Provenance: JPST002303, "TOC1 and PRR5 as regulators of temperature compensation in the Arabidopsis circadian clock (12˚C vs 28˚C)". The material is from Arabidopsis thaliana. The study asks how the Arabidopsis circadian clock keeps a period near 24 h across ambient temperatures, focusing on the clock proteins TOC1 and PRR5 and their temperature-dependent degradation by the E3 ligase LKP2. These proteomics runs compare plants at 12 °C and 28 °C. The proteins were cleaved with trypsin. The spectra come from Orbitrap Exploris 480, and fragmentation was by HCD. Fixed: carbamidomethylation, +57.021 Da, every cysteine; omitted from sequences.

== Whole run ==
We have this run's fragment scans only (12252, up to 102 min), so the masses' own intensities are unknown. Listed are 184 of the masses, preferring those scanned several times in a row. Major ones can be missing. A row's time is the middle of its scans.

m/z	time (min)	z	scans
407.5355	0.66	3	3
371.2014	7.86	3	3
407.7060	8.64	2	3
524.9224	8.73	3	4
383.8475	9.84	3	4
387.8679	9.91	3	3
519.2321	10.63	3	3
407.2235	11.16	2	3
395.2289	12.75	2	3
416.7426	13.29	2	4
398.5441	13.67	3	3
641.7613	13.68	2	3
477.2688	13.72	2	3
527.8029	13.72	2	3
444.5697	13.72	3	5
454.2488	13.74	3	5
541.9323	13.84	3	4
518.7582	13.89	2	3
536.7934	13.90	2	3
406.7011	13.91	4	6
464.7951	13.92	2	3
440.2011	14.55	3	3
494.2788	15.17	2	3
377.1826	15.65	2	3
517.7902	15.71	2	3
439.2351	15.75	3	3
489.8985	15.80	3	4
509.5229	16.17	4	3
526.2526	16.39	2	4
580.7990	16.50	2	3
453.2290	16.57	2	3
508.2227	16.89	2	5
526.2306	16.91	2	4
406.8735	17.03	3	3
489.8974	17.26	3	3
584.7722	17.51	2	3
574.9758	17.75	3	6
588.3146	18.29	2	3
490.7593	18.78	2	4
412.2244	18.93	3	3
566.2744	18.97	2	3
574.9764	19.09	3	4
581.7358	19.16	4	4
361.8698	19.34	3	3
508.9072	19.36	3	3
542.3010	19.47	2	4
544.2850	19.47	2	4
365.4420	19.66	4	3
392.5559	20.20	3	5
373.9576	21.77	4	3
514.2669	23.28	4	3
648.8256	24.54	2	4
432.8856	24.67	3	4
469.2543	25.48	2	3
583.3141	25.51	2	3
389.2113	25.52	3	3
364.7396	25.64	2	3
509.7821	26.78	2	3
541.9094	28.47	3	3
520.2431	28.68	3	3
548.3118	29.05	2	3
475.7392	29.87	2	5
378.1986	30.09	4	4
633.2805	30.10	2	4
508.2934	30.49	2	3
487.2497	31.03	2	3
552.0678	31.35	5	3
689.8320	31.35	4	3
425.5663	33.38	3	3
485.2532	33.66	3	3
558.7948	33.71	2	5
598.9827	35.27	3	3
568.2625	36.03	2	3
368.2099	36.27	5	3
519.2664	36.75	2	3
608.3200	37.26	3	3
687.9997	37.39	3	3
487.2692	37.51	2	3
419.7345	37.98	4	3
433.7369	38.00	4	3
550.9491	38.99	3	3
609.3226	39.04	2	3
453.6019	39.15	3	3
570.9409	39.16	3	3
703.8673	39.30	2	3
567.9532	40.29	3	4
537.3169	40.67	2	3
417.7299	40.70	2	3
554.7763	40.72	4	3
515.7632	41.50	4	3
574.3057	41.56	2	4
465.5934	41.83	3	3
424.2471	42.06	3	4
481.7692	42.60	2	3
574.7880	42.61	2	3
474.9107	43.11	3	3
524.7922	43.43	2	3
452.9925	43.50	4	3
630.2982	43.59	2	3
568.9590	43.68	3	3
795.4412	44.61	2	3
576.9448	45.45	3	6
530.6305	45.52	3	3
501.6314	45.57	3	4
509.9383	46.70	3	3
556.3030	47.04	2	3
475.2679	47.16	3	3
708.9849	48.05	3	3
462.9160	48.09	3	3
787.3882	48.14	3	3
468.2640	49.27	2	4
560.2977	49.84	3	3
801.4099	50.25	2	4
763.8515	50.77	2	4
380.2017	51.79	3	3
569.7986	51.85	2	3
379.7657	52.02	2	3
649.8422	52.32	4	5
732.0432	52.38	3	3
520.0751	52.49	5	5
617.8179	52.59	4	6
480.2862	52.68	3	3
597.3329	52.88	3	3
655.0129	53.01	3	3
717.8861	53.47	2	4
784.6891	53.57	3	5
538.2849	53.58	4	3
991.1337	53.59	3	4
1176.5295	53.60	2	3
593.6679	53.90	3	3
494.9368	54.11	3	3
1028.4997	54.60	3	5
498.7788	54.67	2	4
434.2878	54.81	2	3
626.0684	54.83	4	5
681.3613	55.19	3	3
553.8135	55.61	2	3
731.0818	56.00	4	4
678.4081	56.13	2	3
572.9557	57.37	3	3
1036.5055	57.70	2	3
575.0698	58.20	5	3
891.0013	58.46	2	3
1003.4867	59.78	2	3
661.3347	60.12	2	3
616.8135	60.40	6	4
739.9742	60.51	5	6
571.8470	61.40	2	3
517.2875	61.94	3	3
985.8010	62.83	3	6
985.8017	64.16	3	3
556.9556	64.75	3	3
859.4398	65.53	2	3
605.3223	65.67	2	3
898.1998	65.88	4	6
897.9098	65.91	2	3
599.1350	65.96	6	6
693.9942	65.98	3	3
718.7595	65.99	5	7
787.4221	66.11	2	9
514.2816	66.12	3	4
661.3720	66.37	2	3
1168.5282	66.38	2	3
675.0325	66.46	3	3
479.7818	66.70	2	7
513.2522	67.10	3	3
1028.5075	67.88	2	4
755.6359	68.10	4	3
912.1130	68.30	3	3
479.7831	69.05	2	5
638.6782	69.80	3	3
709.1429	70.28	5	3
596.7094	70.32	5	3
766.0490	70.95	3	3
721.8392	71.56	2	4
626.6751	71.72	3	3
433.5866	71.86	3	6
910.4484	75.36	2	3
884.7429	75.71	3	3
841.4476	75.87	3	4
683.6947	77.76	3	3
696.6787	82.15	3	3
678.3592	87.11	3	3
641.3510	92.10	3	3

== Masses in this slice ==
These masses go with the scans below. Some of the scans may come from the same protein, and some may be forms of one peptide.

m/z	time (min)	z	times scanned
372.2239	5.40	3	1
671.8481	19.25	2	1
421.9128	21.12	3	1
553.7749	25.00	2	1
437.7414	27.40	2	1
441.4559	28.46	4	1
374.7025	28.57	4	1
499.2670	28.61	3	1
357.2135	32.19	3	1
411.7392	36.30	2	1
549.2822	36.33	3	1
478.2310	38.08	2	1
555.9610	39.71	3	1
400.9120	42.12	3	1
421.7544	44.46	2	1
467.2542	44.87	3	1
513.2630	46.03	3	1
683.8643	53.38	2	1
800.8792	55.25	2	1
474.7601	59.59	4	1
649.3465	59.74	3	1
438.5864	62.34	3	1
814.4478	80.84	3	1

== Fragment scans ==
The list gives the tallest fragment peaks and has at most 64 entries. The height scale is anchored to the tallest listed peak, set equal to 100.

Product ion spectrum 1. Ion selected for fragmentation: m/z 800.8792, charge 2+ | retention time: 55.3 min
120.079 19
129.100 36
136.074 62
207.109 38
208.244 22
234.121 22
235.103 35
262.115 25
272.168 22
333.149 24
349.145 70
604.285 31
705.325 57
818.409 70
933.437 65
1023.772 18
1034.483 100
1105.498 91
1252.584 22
Shortlist:
#1 YANFATDLTTACPR, almost certain, 99%
From: AAA+ ATPase domain-containing protein (At4g02480, A0A178UYB6)
Ion assignments: 120.079 is imm. F, 136.074 is imm. Y, 207.109 is a2, 234.121 is int NF-CO, 235.103 is b2, 262.115 is int NF, 272.168 is y2, 333.149 is int ANF, 349.145 is b3, 604.285 is y5, 705.325 is y6, 818.409 is y7, 933.437 is y8, 1034.483 is y9, 1252.584 is y11

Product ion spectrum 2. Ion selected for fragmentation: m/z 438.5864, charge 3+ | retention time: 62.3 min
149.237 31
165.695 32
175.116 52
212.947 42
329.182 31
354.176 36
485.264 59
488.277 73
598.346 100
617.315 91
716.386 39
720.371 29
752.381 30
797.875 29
Shortlist:
#1 KGADILVEALER, highly likely, 90%
From: Acetolactate synthase, chloroplastic (ALS, P17597)
Ion assignments: 175.116 is y1, 354.176 is b4-H2O, 485.264 is b5, 488.277 is y4, 598.346 is b6, 617.315 is y5, 716.386 is y6

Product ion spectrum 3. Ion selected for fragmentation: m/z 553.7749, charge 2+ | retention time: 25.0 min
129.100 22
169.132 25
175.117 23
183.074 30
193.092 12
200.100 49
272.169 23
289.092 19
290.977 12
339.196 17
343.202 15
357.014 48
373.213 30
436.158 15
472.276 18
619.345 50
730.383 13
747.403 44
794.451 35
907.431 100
Shortlist:
#1 AQCQFVTPR, almost certain, 99%
From: Peroxidase 22 (PER22, P24102) (or a close relative)
Ion assignments: 175.117 is y1, 183.074 is b2-NH3, 200.100 is b2, 272.169 is y2, 289.092 is int QC, 373.213 is y3, 436.158 is int CQF, 472.276 is y4, 619.345 is y5, 730.383 is y6-NH3, 747.403 is y6, 907.431 is y7

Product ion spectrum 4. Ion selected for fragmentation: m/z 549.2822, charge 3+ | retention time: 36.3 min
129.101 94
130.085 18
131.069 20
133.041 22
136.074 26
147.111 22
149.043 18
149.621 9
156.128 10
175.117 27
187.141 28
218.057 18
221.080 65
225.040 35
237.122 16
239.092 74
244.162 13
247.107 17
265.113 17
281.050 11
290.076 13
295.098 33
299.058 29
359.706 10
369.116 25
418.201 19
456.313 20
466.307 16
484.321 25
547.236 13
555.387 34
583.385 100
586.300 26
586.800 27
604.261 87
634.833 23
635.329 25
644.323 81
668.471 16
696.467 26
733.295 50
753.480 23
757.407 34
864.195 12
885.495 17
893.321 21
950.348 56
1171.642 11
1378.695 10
Shortlist:
#1 RIITVIGCEGENER, highly likely, 90%
From: UDP-N-acetylmuramoyl-L-alanyl-D-glutamate--2,6-diaminopimelate ligase MurE homolog, chloroplastic (MURE, F4I3P9)
Ion assignments: 133.041 is imm. C(cam), 175.117 is y1, 418.201 is y3, 466.307 is b4-H2O, 484.321 is b4, 547.236 is y4, 555.387 is a5, 583.385 is b5, 604.261 is y5, 668.471 is a6, 696.467 is b6, 733.295 is y6, 950.348 is y8

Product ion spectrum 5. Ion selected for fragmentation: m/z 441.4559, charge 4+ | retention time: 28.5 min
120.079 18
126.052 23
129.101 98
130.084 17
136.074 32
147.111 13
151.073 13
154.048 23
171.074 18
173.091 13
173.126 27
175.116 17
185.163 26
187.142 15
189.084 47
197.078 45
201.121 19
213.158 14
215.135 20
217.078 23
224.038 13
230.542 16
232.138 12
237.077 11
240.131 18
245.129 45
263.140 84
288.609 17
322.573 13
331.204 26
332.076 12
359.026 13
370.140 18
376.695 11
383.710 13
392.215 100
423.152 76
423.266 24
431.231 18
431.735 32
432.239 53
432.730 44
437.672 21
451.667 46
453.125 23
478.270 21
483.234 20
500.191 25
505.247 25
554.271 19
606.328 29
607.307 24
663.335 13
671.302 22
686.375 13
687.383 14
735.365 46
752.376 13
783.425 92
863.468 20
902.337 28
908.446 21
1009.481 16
Shortlist:
#1 HGEHDYYPPLANGHR, highly likely, 90%
From: UDP-N-acetylmuramoyl-L-alanyl-D-glutamate--2,6-diaminopimelate ligase MurE homolog, chloroplastic (MURE, F4I3P9)
Ion assignments: 136.074 is imm. Y, 175.116 is y1, 288.609 is b5++, 370.140 is b6++, 431.231 is y8++, 451.667 is b7++, 483.234 is y4, 500.191 is b8++, 554.271 is y5, 902.337 is b7

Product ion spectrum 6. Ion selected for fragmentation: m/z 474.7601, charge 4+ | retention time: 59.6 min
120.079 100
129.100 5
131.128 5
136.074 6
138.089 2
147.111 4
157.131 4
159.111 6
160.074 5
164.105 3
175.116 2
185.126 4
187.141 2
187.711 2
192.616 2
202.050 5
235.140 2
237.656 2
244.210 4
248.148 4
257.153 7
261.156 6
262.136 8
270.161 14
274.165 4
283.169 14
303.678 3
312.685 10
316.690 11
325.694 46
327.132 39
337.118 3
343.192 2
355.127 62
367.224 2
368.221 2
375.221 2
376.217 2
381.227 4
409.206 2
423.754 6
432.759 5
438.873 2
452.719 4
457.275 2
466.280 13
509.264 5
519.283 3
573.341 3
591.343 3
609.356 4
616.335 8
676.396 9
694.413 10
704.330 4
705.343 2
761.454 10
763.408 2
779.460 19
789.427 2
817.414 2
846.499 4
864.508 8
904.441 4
Shortlist:
#1 YKLPYTLLSDEGNKVR, highly likely, 90%
From: Peroxiredoxin Q, chloroplastic (PRXQ, Q9LU86)
Ion assignments: 136.074 is imm. Y, 175.116 is y1, 257.153 is y2-NH3, 343.192 is y6-NH3++, 409.206 is y7++, 452.719 is y8++, 509.264 is y9++, 573.341 is y5, 616.335 is y11++, 817.414 is y7, 904.441 is y8

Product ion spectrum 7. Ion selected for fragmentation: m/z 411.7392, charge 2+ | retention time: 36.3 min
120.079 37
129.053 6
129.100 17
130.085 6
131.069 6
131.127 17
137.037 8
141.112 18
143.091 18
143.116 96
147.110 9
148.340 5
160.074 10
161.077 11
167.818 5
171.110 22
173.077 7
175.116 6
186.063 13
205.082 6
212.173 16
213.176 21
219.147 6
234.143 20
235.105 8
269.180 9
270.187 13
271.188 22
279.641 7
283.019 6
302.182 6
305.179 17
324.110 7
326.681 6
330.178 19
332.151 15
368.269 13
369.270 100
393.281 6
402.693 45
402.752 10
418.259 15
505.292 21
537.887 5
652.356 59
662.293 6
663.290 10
Shortlist:
#1 AVFSLASK, almost certain, 99%
From: AAA+ ATPase domain-containing protein (At4g02480, A0A178UYB6)
Ion assignments: 120.079 is imm. F, 129.100 is y1-H2O, 130.085 is y1-NH3, 143.116 is a2, 147.110 is y1, 171.110 is b2, 234.143 is y2, 305.179 is y3, 326.681 is y6++, 418.259 is y4, 505.292 is y5, 652.356 is y6

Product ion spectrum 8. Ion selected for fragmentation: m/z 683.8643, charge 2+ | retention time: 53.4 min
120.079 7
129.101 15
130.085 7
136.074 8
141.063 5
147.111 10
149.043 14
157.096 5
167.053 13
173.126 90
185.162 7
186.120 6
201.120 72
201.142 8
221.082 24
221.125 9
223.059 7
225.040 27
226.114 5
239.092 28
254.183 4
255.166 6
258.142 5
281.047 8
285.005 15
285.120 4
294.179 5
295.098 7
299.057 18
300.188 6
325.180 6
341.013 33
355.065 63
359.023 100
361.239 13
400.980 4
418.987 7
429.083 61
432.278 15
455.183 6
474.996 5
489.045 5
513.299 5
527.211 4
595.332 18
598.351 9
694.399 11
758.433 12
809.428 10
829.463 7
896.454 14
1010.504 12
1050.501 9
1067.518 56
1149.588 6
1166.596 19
Shortlist:
#1 SLVGNSDVYATLK, almost certain, 99%
From: AAA+ ATPase domain-containing protein (At4g02480, A0A178UYB6)
Ion assignments: 129.101 is y1-H2O, 130.085 is y1-NH3, 136.074 is imm. Y, 147.111 is y1, 173.126 is a2, 201.120 is b2, 300.188 is b3, 361.239 is y3, 432.278 is y4, 595.332 is y5, 694.399 is y6, 809.428 is y7, 896.454 is y8, 1010.504 is y9, 1050.501 is y10-NH3, 1067.518 is y10, 1166.596 is y11

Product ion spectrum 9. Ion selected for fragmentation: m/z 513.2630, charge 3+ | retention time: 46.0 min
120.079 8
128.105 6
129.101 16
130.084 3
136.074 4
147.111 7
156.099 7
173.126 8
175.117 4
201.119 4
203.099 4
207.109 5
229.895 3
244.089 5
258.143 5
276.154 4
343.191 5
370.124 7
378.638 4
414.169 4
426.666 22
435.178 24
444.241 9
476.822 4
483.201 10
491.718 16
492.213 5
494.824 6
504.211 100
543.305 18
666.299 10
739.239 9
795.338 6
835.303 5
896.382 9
Shortlist:
#1 SLKDVVTENEFEK, almost certain, 99%
From: AAA+ ATPase domain-containing protein (At4g02480, A0A178UYB6)
Ion assignments: 120.079 is imm. F, 129.101 is y1-H2O, 130.084 is y1-NH3, 147.111 is y1, 173.126 is a2, 201.119 is b2, 258.143 is y2-H2O, 276.154 is y2, 343.191 is int KDV, 444.241 is b4, 543.305 is b5, 666.299 is y5, 795.338 is y6, 896.382 is y7

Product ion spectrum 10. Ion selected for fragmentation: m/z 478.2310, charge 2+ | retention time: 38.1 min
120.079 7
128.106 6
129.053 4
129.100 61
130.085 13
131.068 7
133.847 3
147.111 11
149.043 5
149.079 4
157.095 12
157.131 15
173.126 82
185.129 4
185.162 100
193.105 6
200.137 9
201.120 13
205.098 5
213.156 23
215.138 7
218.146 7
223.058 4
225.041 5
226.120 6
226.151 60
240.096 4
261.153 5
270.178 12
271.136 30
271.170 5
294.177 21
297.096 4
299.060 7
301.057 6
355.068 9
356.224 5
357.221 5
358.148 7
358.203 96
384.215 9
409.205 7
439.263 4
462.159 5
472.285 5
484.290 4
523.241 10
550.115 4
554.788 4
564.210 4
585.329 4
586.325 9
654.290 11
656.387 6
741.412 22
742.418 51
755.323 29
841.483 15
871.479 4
Shortlist:
#1 SLTMNDFK, almost certain, 99%
From: AAA+ ATPase domain-containing protein (At4g02480, A0A178UYB6)
Ion assignments: 120.079 is imm. F, 129.100 is y1-H2O, 130.085 is y1-NH3, 147.111 is y1, 173.126 is a2, 201.120 is b2, 294.177 is y2, 409.205 is y3, 523.241 is y4, 654.290 is y5, 755.323 is y6
Another precursor seems to contribute: IVGVNIPKN [z=2] - 213.156 is b2, 261.153 is y2, 270.178 is b3, 358.203 is y3, 585.329 is y5, 741.412 is y7

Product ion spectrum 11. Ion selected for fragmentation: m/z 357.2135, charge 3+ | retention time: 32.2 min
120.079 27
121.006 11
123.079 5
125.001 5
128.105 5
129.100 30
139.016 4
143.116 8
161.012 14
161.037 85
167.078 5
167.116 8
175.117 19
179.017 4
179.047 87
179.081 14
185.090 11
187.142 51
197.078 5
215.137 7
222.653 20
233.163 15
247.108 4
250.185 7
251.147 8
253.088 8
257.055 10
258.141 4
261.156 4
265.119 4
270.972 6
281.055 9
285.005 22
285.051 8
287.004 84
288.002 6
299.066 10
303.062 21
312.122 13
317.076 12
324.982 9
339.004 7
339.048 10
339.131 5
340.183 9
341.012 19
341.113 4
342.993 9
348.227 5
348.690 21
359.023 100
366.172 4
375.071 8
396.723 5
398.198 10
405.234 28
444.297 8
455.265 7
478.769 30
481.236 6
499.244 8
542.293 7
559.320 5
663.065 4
Shortlist:
#1 LFLHDIRR, almost certain, 99%
From: UDP-N-acetylmuramoyl-L-alanyl-D-glutamate--2,6-diaminopimelate ligase MurE homolog, chloroplastic (MURE, F4I3P9)
Ion assignments: 120.079 is imm. F, 175.117 is y1, 222.653 is y3++, 233.163 is a2, 261.156 is b2, 340.183 is y5-NH3++, 348.690 is y5++, 396.723 is y6-NH3++, 405.234 is y6++, 444.297 is y3, 478.769 is y7++, 542.293 is y4-NH3, 559.320 is y4

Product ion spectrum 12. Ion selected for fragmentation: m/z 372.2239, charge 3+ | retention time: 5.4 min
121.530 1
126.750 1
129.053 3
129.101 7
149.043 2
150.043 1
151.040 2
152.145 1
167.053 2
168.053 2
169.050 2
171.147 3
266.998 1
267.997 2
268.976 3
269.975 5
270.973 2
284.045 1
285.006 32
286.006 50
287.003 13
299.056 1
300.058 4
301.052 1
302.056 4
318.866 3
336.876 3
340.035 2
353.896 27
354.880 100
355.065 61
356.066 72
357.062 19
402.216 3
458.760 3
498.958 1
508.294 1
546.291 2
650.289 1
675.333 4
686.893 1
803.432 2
Shortlist:
#1 VVIKEEGGRK, highly likely, 90%
From: SOUL heme-binding family protein (SOUL-1, F4IRX7)
Ion assignments: 129.101 is y1-H2O, 171.147 is a2, 402.216 is y7++, 458.760 is y8++, 508.294 is y9++, 546.291 is y5, 675.333 is y6, 803.432 is y7

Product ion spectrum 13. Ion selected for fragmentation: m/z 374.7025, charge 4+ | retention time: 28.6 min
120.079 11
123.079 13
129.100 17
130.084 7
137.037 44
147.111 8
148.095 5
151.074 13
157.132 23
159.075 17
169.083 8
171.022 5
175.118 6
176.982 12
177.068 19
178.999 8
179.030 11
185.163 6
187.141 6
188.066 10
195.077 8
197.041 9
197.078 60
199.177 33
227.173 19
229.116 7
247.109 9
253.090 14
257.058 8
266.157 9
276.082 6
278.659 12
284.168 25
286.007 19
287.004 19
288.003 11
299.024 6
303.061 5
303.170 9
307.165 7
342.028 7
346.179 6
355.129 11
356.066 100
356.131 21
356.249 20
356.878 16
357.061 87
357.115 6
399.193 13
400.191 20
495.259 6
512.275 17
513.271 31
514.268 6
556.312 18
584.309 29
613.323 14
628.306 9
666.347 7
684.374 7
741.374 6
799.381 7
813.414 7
Shortlist:
#1 AIRDGAIDATIDHK, almost certain, 99%
From: 26S proteasome non-ATPase regulatory subunit 3 homolog A (RPN3A, Q9LNU4) (or a close relative)
Ion assignments: 129.100 is y1-H2O, 130.084 is y1-NH3, 147.111 is y1, 157.132 is a2, 266.157 is y2-H2O, 284.168 is y2, 307.165 is y5++, 399.193 is y3, 400.191 is y7++, 495.259 is b5-H2O, 512.275 is y4, 513.271 is b5, 556.312 is a6, 584.309 is b6, 613.323 is y5, 666.347 is y6-H2O, 799.381 is y7

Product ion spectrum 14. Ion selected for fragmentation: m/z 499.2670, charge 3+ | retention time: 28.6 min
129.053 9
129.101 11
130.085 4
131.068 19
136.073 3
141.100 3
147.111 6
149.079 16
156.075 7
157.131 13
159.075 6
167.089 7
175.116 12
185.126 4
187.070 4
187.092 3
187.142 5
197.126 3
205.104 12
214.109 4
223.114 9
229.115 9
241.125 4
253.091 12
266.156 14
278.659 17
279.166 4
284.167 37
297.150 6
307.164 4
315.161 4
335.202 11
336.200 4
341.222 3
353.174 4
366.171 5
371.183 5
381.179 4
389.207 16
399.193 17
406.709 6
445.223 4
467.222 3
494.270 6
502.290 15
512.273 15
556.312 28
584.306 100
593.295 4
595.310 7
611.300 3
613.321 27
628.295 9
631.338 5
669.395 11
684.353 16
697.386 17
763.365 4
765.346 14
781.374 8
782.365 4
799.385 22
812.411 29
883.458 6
Same neutral mass as scan 13, in a different charge state and at about the same time. The peaks in common include scan 13's b6, y1, y2, y3, y4, y5, y5++ and y7.
Shortlist:
#1 AIRDGAIDATIDHK, almost certain, 99%
From: 26S proteasome non-ATPase regulatory subunit 3 homolog A (RPN3A, Q9LNU4) (or a close relative)
Ion assignments: 129.101 is y1-H2O, 130.085 is y1-NH3, 147.111 is y1, 157.131 is a2, 159.075 is int DA-CO, 185.126 is b2, 187.070 is int DA, 229.115 is int ID, 253.091 is int DH, 266.156 is y2-H2O, 284.167 is y2, 307.164 is y5++, 341.222 is b3, 366.171 is int IDH, 381.179 is y3-H2O, 399.193 is y3, 406.709 is b8++, 494.270 is y4-H2O, 512.273 is y4, 556.312 is a6, 584.306 is b6, 595.310 is y5-H2O, 613.321 is y5, 669.395 is a7, 684.353 is y6, 697.386 is b7, 781.374 is y7-H2O, 782.365 is y7-NH3, 799.385 is y7, 812.411 is b8, 883.458 is b9
Another precursor seems to contribute: VVHQEGDVEIVDR [z=3] - 175.116 is y1, 336.200 is b3, 389.207 is y3, 502.290 is y4, 593.295 is b5, 765.346 is b7

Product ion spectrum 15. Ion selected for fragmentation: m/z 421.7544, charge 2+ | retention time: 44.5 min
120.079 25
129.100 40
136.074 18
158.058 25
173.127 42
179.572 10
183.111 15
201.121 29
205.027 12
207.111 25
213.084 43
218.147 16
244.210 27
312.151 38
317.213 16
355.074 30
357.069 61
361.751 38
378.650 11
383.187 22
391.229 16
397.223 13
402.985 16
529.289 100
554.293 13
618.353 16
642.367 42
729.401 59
Shortlist:
#1 ISLPDVAK, almost certain, 99%
From: 26S proteasome non-ATPase regulatory subunit 3 homolog A (RPN3A, Q9LNU4)
Ion assignments: 129.100 is y1-H2O, 173.127 is a2, 183.111 is b2-H2O, 201.121 is b2, 218.147 is y2, 312.151 is int PDV, 317.213 is y3, 383.187 is int PDVA, 529.289 is y5, 642.367 is y6, 729.401 is y7

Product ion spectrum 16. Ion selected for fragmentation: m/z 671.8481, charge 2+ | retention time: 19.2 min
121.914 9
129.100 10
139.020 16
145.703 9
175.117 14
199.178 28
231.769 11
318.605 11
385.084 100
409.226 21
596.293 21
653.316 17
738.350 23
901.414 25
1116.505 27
Shortlist:
#1 LLSQYSQNPHR, almost certain, 99%
From: AAA+ ATPase domain-containing protein (At4g02480, A0A178UYB6)
Ion assignments: 175.117 is y1, 199.178 is a2, 409.226 is y3, 738.350 is y6, 901.414 is y7, 1116.505 is y9

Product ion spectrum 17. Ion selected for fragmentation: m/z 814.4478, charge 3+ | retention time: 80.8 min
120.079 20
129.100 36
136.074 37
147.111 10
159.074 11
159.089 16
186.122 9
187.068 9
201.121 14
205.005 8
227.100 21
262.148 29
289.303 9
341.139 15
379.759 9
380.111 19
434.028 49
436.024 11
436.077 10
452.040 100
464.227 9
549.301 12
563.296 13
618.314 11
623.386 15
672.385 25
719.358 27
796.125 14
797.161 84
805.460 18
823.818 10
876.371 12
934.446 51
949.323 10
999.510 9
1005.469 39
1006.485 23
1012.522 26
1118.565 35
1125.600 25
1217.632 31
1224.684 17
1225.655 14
Shortlist:
#1 SKLETLPENIVVIASQTQLDSR, highly likely, 90%
From: AAA+ ATPase domain-containing protein (At4g02480, A0A178UYB6)
Ion assignments: 262.148 is y2, 341.139 is int PEN, 618.314 is y5, 672.385 is b6, 719.358 is y6, 934.446 is y8, 1012.522 is b9, 1118.565 is y10, 1125.600 is b10, 1217.632 is y11

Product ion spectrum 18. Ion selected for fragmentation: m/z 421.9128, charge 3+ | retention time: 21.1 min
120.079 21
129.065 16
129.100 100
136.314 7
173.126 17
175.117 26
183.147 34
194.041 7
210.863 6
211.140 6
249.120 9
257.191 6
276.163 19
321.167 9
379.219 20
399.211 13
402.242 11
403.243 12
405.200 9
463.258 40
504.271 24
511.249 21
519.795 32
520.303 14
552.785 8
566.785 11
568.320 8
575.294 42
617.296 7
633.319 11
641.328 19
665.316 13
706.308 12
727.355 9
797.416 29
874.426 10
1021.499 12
Shortlist:
#1 GAPLKGVHVETR, almost certain, 99%
From: AAA+ ATPase domain-containing protein (At4g02480, A0A178UYB6)
Ion assignments: 129.065 is b2, 175.117 is y1, 276.163 is y2, 321.167 is y5++, 379.219 is y10+++, 399.211 is y7++, 405.200 is y3, 463.258 is y8++, 504.271 is y4, 519.795 is y9++, 568.320 is y10++, 641.328 is y5, 797.416 is y7

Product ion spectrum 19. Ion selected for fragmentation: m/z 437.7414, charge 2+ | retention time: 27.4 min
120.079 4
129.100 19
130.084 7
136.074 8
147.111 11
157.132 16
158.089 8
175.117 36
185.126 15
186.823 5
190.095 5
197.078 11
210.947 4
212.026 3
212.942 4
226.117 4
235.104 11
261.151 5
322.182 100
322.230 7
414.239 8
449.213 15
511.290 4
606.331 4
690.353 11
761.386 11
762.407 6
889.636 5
Shortlist:
#1 LALQGMNK, highly likely, 85%
#2 none of these, less likely, 15%
From: Acetolactate synthase, chloroplastic (ALS, P17597)
Ion assignments: 129.100 is y1-H2O, 130.084 is y1-NH3, 147.111 is y1, 157.132 is a2, 185.126 is b2, 261.151 is y2, 449.213 is y4, 690.353 is y6, 761.386 is y7

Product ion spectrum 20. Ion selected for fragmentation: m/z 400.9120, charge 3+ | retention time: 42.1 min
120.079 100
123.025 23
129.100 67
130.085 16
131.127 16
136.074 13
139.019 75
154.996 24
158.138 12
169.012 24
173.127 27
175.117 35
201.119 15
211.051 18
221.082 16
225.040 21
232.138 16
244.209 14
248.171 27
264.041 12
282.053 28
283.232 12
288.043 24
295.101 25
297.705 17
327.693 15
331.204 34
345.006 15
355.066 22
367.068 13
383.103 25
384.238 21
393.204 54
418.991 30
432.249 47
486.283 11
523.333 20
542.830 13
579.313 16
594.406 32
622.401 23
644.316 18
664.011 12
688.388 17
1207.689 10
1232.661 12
Shortlist:
#1 VIRGPVFTVGR, almost certain, 99%
From: AAA+ ATPase domain-containing protein (At4g02480, A0A178UYB6)
Ion assignments: 120.079 is imm. F, 175.117 is y1, 232.138 is y2, 331.204 is y3, 432.249 is y4, 486.283 is y9-NH3++, 523.333 is b5, 579.313 is y5, 594.406 is a6, 622.401 is b6

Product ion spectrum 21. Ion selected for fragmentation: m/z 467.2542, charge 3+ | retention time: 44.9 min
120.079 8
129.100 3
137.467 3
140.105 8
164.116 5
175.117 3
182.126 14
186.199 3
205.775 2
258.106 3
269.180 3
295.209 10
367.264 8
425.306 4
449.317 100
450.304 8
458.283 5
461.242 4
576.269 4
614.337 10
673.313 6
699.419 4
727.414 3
Shortlist:
#1 RLMVNLPDATNR, highly likely, 90%
From: AAA+ ATPase domain-containing protein (At4g02480, A0A178UYB6)
Ion assignments: 175.117 is y1, 461.242 is y4, 576.269 is y5, 614.337 is b5, 673.313 is y6, 727.414 is b6

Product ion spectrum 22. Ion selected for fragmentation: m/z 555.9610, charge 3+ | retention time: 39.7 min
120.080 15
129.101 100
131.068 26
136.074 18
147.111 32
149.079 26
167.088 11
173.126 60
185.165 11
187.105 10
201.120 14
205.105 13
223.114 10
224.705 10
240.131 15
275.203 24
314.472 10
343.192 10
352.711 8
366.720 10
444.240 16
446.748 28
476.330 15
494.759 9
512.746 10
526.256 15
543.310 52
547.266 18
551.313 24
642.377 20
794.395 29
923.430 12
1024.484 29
Compared with scan 9, this peptide measures about 128.09 Da heavier. Recurring here: scan 9's b2, b4, b5 and y1. Moved by the same mass: that scan's y5 to 794.395 (y6 here), y6 to 923.430 (y7 here), y7 to 1024.484 (y8 here).
Shortlist:
#1 SLKDVVTENEFEKK, almost certain, 99%
From: AAA+ ATPase domain-containing protein (At4g02480, A0A178UYB6)
Ion assignments: 120.080 is imm. F, 129.101 is y1-H2O, 147.111 is y1, 173.126 is a2, 201.120 is b2, 275.203 is y2, 343.192 is int KDV, 444.240 is b4, 512.746 is y8++, 543.310 is b5, 551.313 is y4, 642.377 is b6, 794.395 is y6, 923.430 is y7, 1024.484 is y8

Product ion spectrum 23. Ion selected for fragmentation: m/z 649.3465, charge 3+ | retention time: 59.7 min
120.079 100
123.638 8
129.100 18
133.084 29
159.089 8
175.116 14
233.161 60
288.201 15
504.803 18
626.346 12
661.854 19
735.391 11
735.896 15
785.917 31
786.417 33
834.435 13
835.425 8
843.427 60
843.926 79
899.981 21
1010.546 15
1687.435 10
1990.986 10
Shortlist:
#1 FLDTFAQDRTHNLIVR, highly likely, 90%
From: 26S proteasome non-ATPase regulatory subunit 3 homolog A (RPN3A, Q9LNU4)
Ion assignments: 120.079 is imm. F, 175.116 is y1, 233.161 is a2, 504.803 is y8++, 626.346 is y10++, 661.854 is y11++, 735.391 is y12++, 735.896 is y12++ iso1, 785.917 is y13++, 786.417 is y13++ iso1, 834.435 is y14-H2O++, 843.427 is y14++, 843.926 is y14++ iso1, 899.981 is y15++

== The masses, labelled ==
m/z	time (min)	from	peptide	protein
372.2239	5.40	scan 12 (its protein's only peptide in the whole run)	VVIKEEGGRK	SOUL-1 (rests on one peptide)
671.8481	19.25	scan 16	LLSQYSQNPHR	AAA+ ATPase domain-containing protein (A0A178UYB6)
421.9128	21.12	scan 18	GAPLKGVHVETR	AAA+ ATPase domain-containing protein (A0A178UYB6)
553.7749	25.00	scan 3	AQCQFVTPR	PER22 (or a close relative)
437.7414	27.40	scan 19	LALQGMNK	ALS
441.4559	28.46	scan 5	HGEHDYYPPLANGHR	MURE
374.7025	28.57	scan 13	AIRDGAIDATIDHK	RPN3A (or a close relative)
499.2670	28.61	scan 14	AIRDGAIDATIDHK	RPN3A (or a close relative)
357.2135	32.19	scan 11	LFLHDIRR	MURE
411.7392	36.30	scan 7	AVFSLASK	AAA+ ATPase domain-containing protein (A0A178UYB6)
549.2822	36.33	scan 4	RIITVIGCEGENER	MURE
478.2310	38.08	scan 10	SLTMNDFK	AAA+ ATPase domain-containing protein (A0A178UYB6)
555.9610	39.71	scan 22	SLKDVVTENEFEKK	AAA+ ATPase domain-containing protein (A0A178UYB6)
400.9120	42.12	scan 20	VIRGPVFTVGR	AAA+ ATPase domain-containing protein (A0A178UYB6)
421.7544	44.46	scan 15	ISLPDVAK	RPN3A
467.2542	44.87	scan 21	RLMVNLPDATNR	AAA+ ATPase domain-containing protein (A0A178UYB6)
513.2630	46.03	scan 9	SLKDVVTENEFEK	AAA+ ATPase domain-containing protein (A0A178UYB6)
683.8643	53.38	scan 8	SLVGNSDVYATLK	AAA+ ATPase domain-containing protein (A0A178UYB6)
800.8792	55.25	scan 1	YANFATDLTTACPR	AAA+ ATPase domain-containing protein (A0A178UYB6)
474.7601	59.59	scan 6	YKLPYTLLSDEGNKVR	PRXQ
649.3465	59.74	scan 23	FLDTFAQDRTHNLIVR	RPN3A
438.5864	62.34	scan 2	KGADILVEALER	ALS
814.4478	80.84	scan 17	SKLETLPENIVVIASQTQLDSR	AAA+ ATPase domain-containing protein (A0A178UYB6)

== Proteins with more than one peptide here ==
- Scans 1, 7, 8, 9, 10, 16, 17, 18, 20, 21 and 22: 11 peptides of AAA+ ATPase domain-containing protein (At4g02480, A0A178UYB6). These scans cover residues 148-169, 267-278, 489-502, 730-764, 934-947, 1048-1055, 1127-1138 and 1216-1223 of its 1265 residues.
- Scans 2 and 19: 2 peptides of Acetolactate synthase, chloroplastic (ALS, P17597). These scans cover residues 98-109 and 417-424 of its 670 residues.
- Scans 4, 5 and 11: 3 peptides of UDP-N-acetylmuramoyl-L-alanyl-D-glutamate--2,6-diaminopimelate ligase MurE homolog, chloroplastic (MURE, F4I3P9). These scans cover residues 617-630 and 680-702 of its 772 residues.
- Scans 13, 14, 15 and 23: 3 peptides of 26S proteasome non-ATPase regulatory subunit 3 homolog A (RPN3A, Q9LNU4). These scans cover residues 335-350, 370-377 and 397-410 of its 488 residues. 1 of the peptides could also come from a close relative.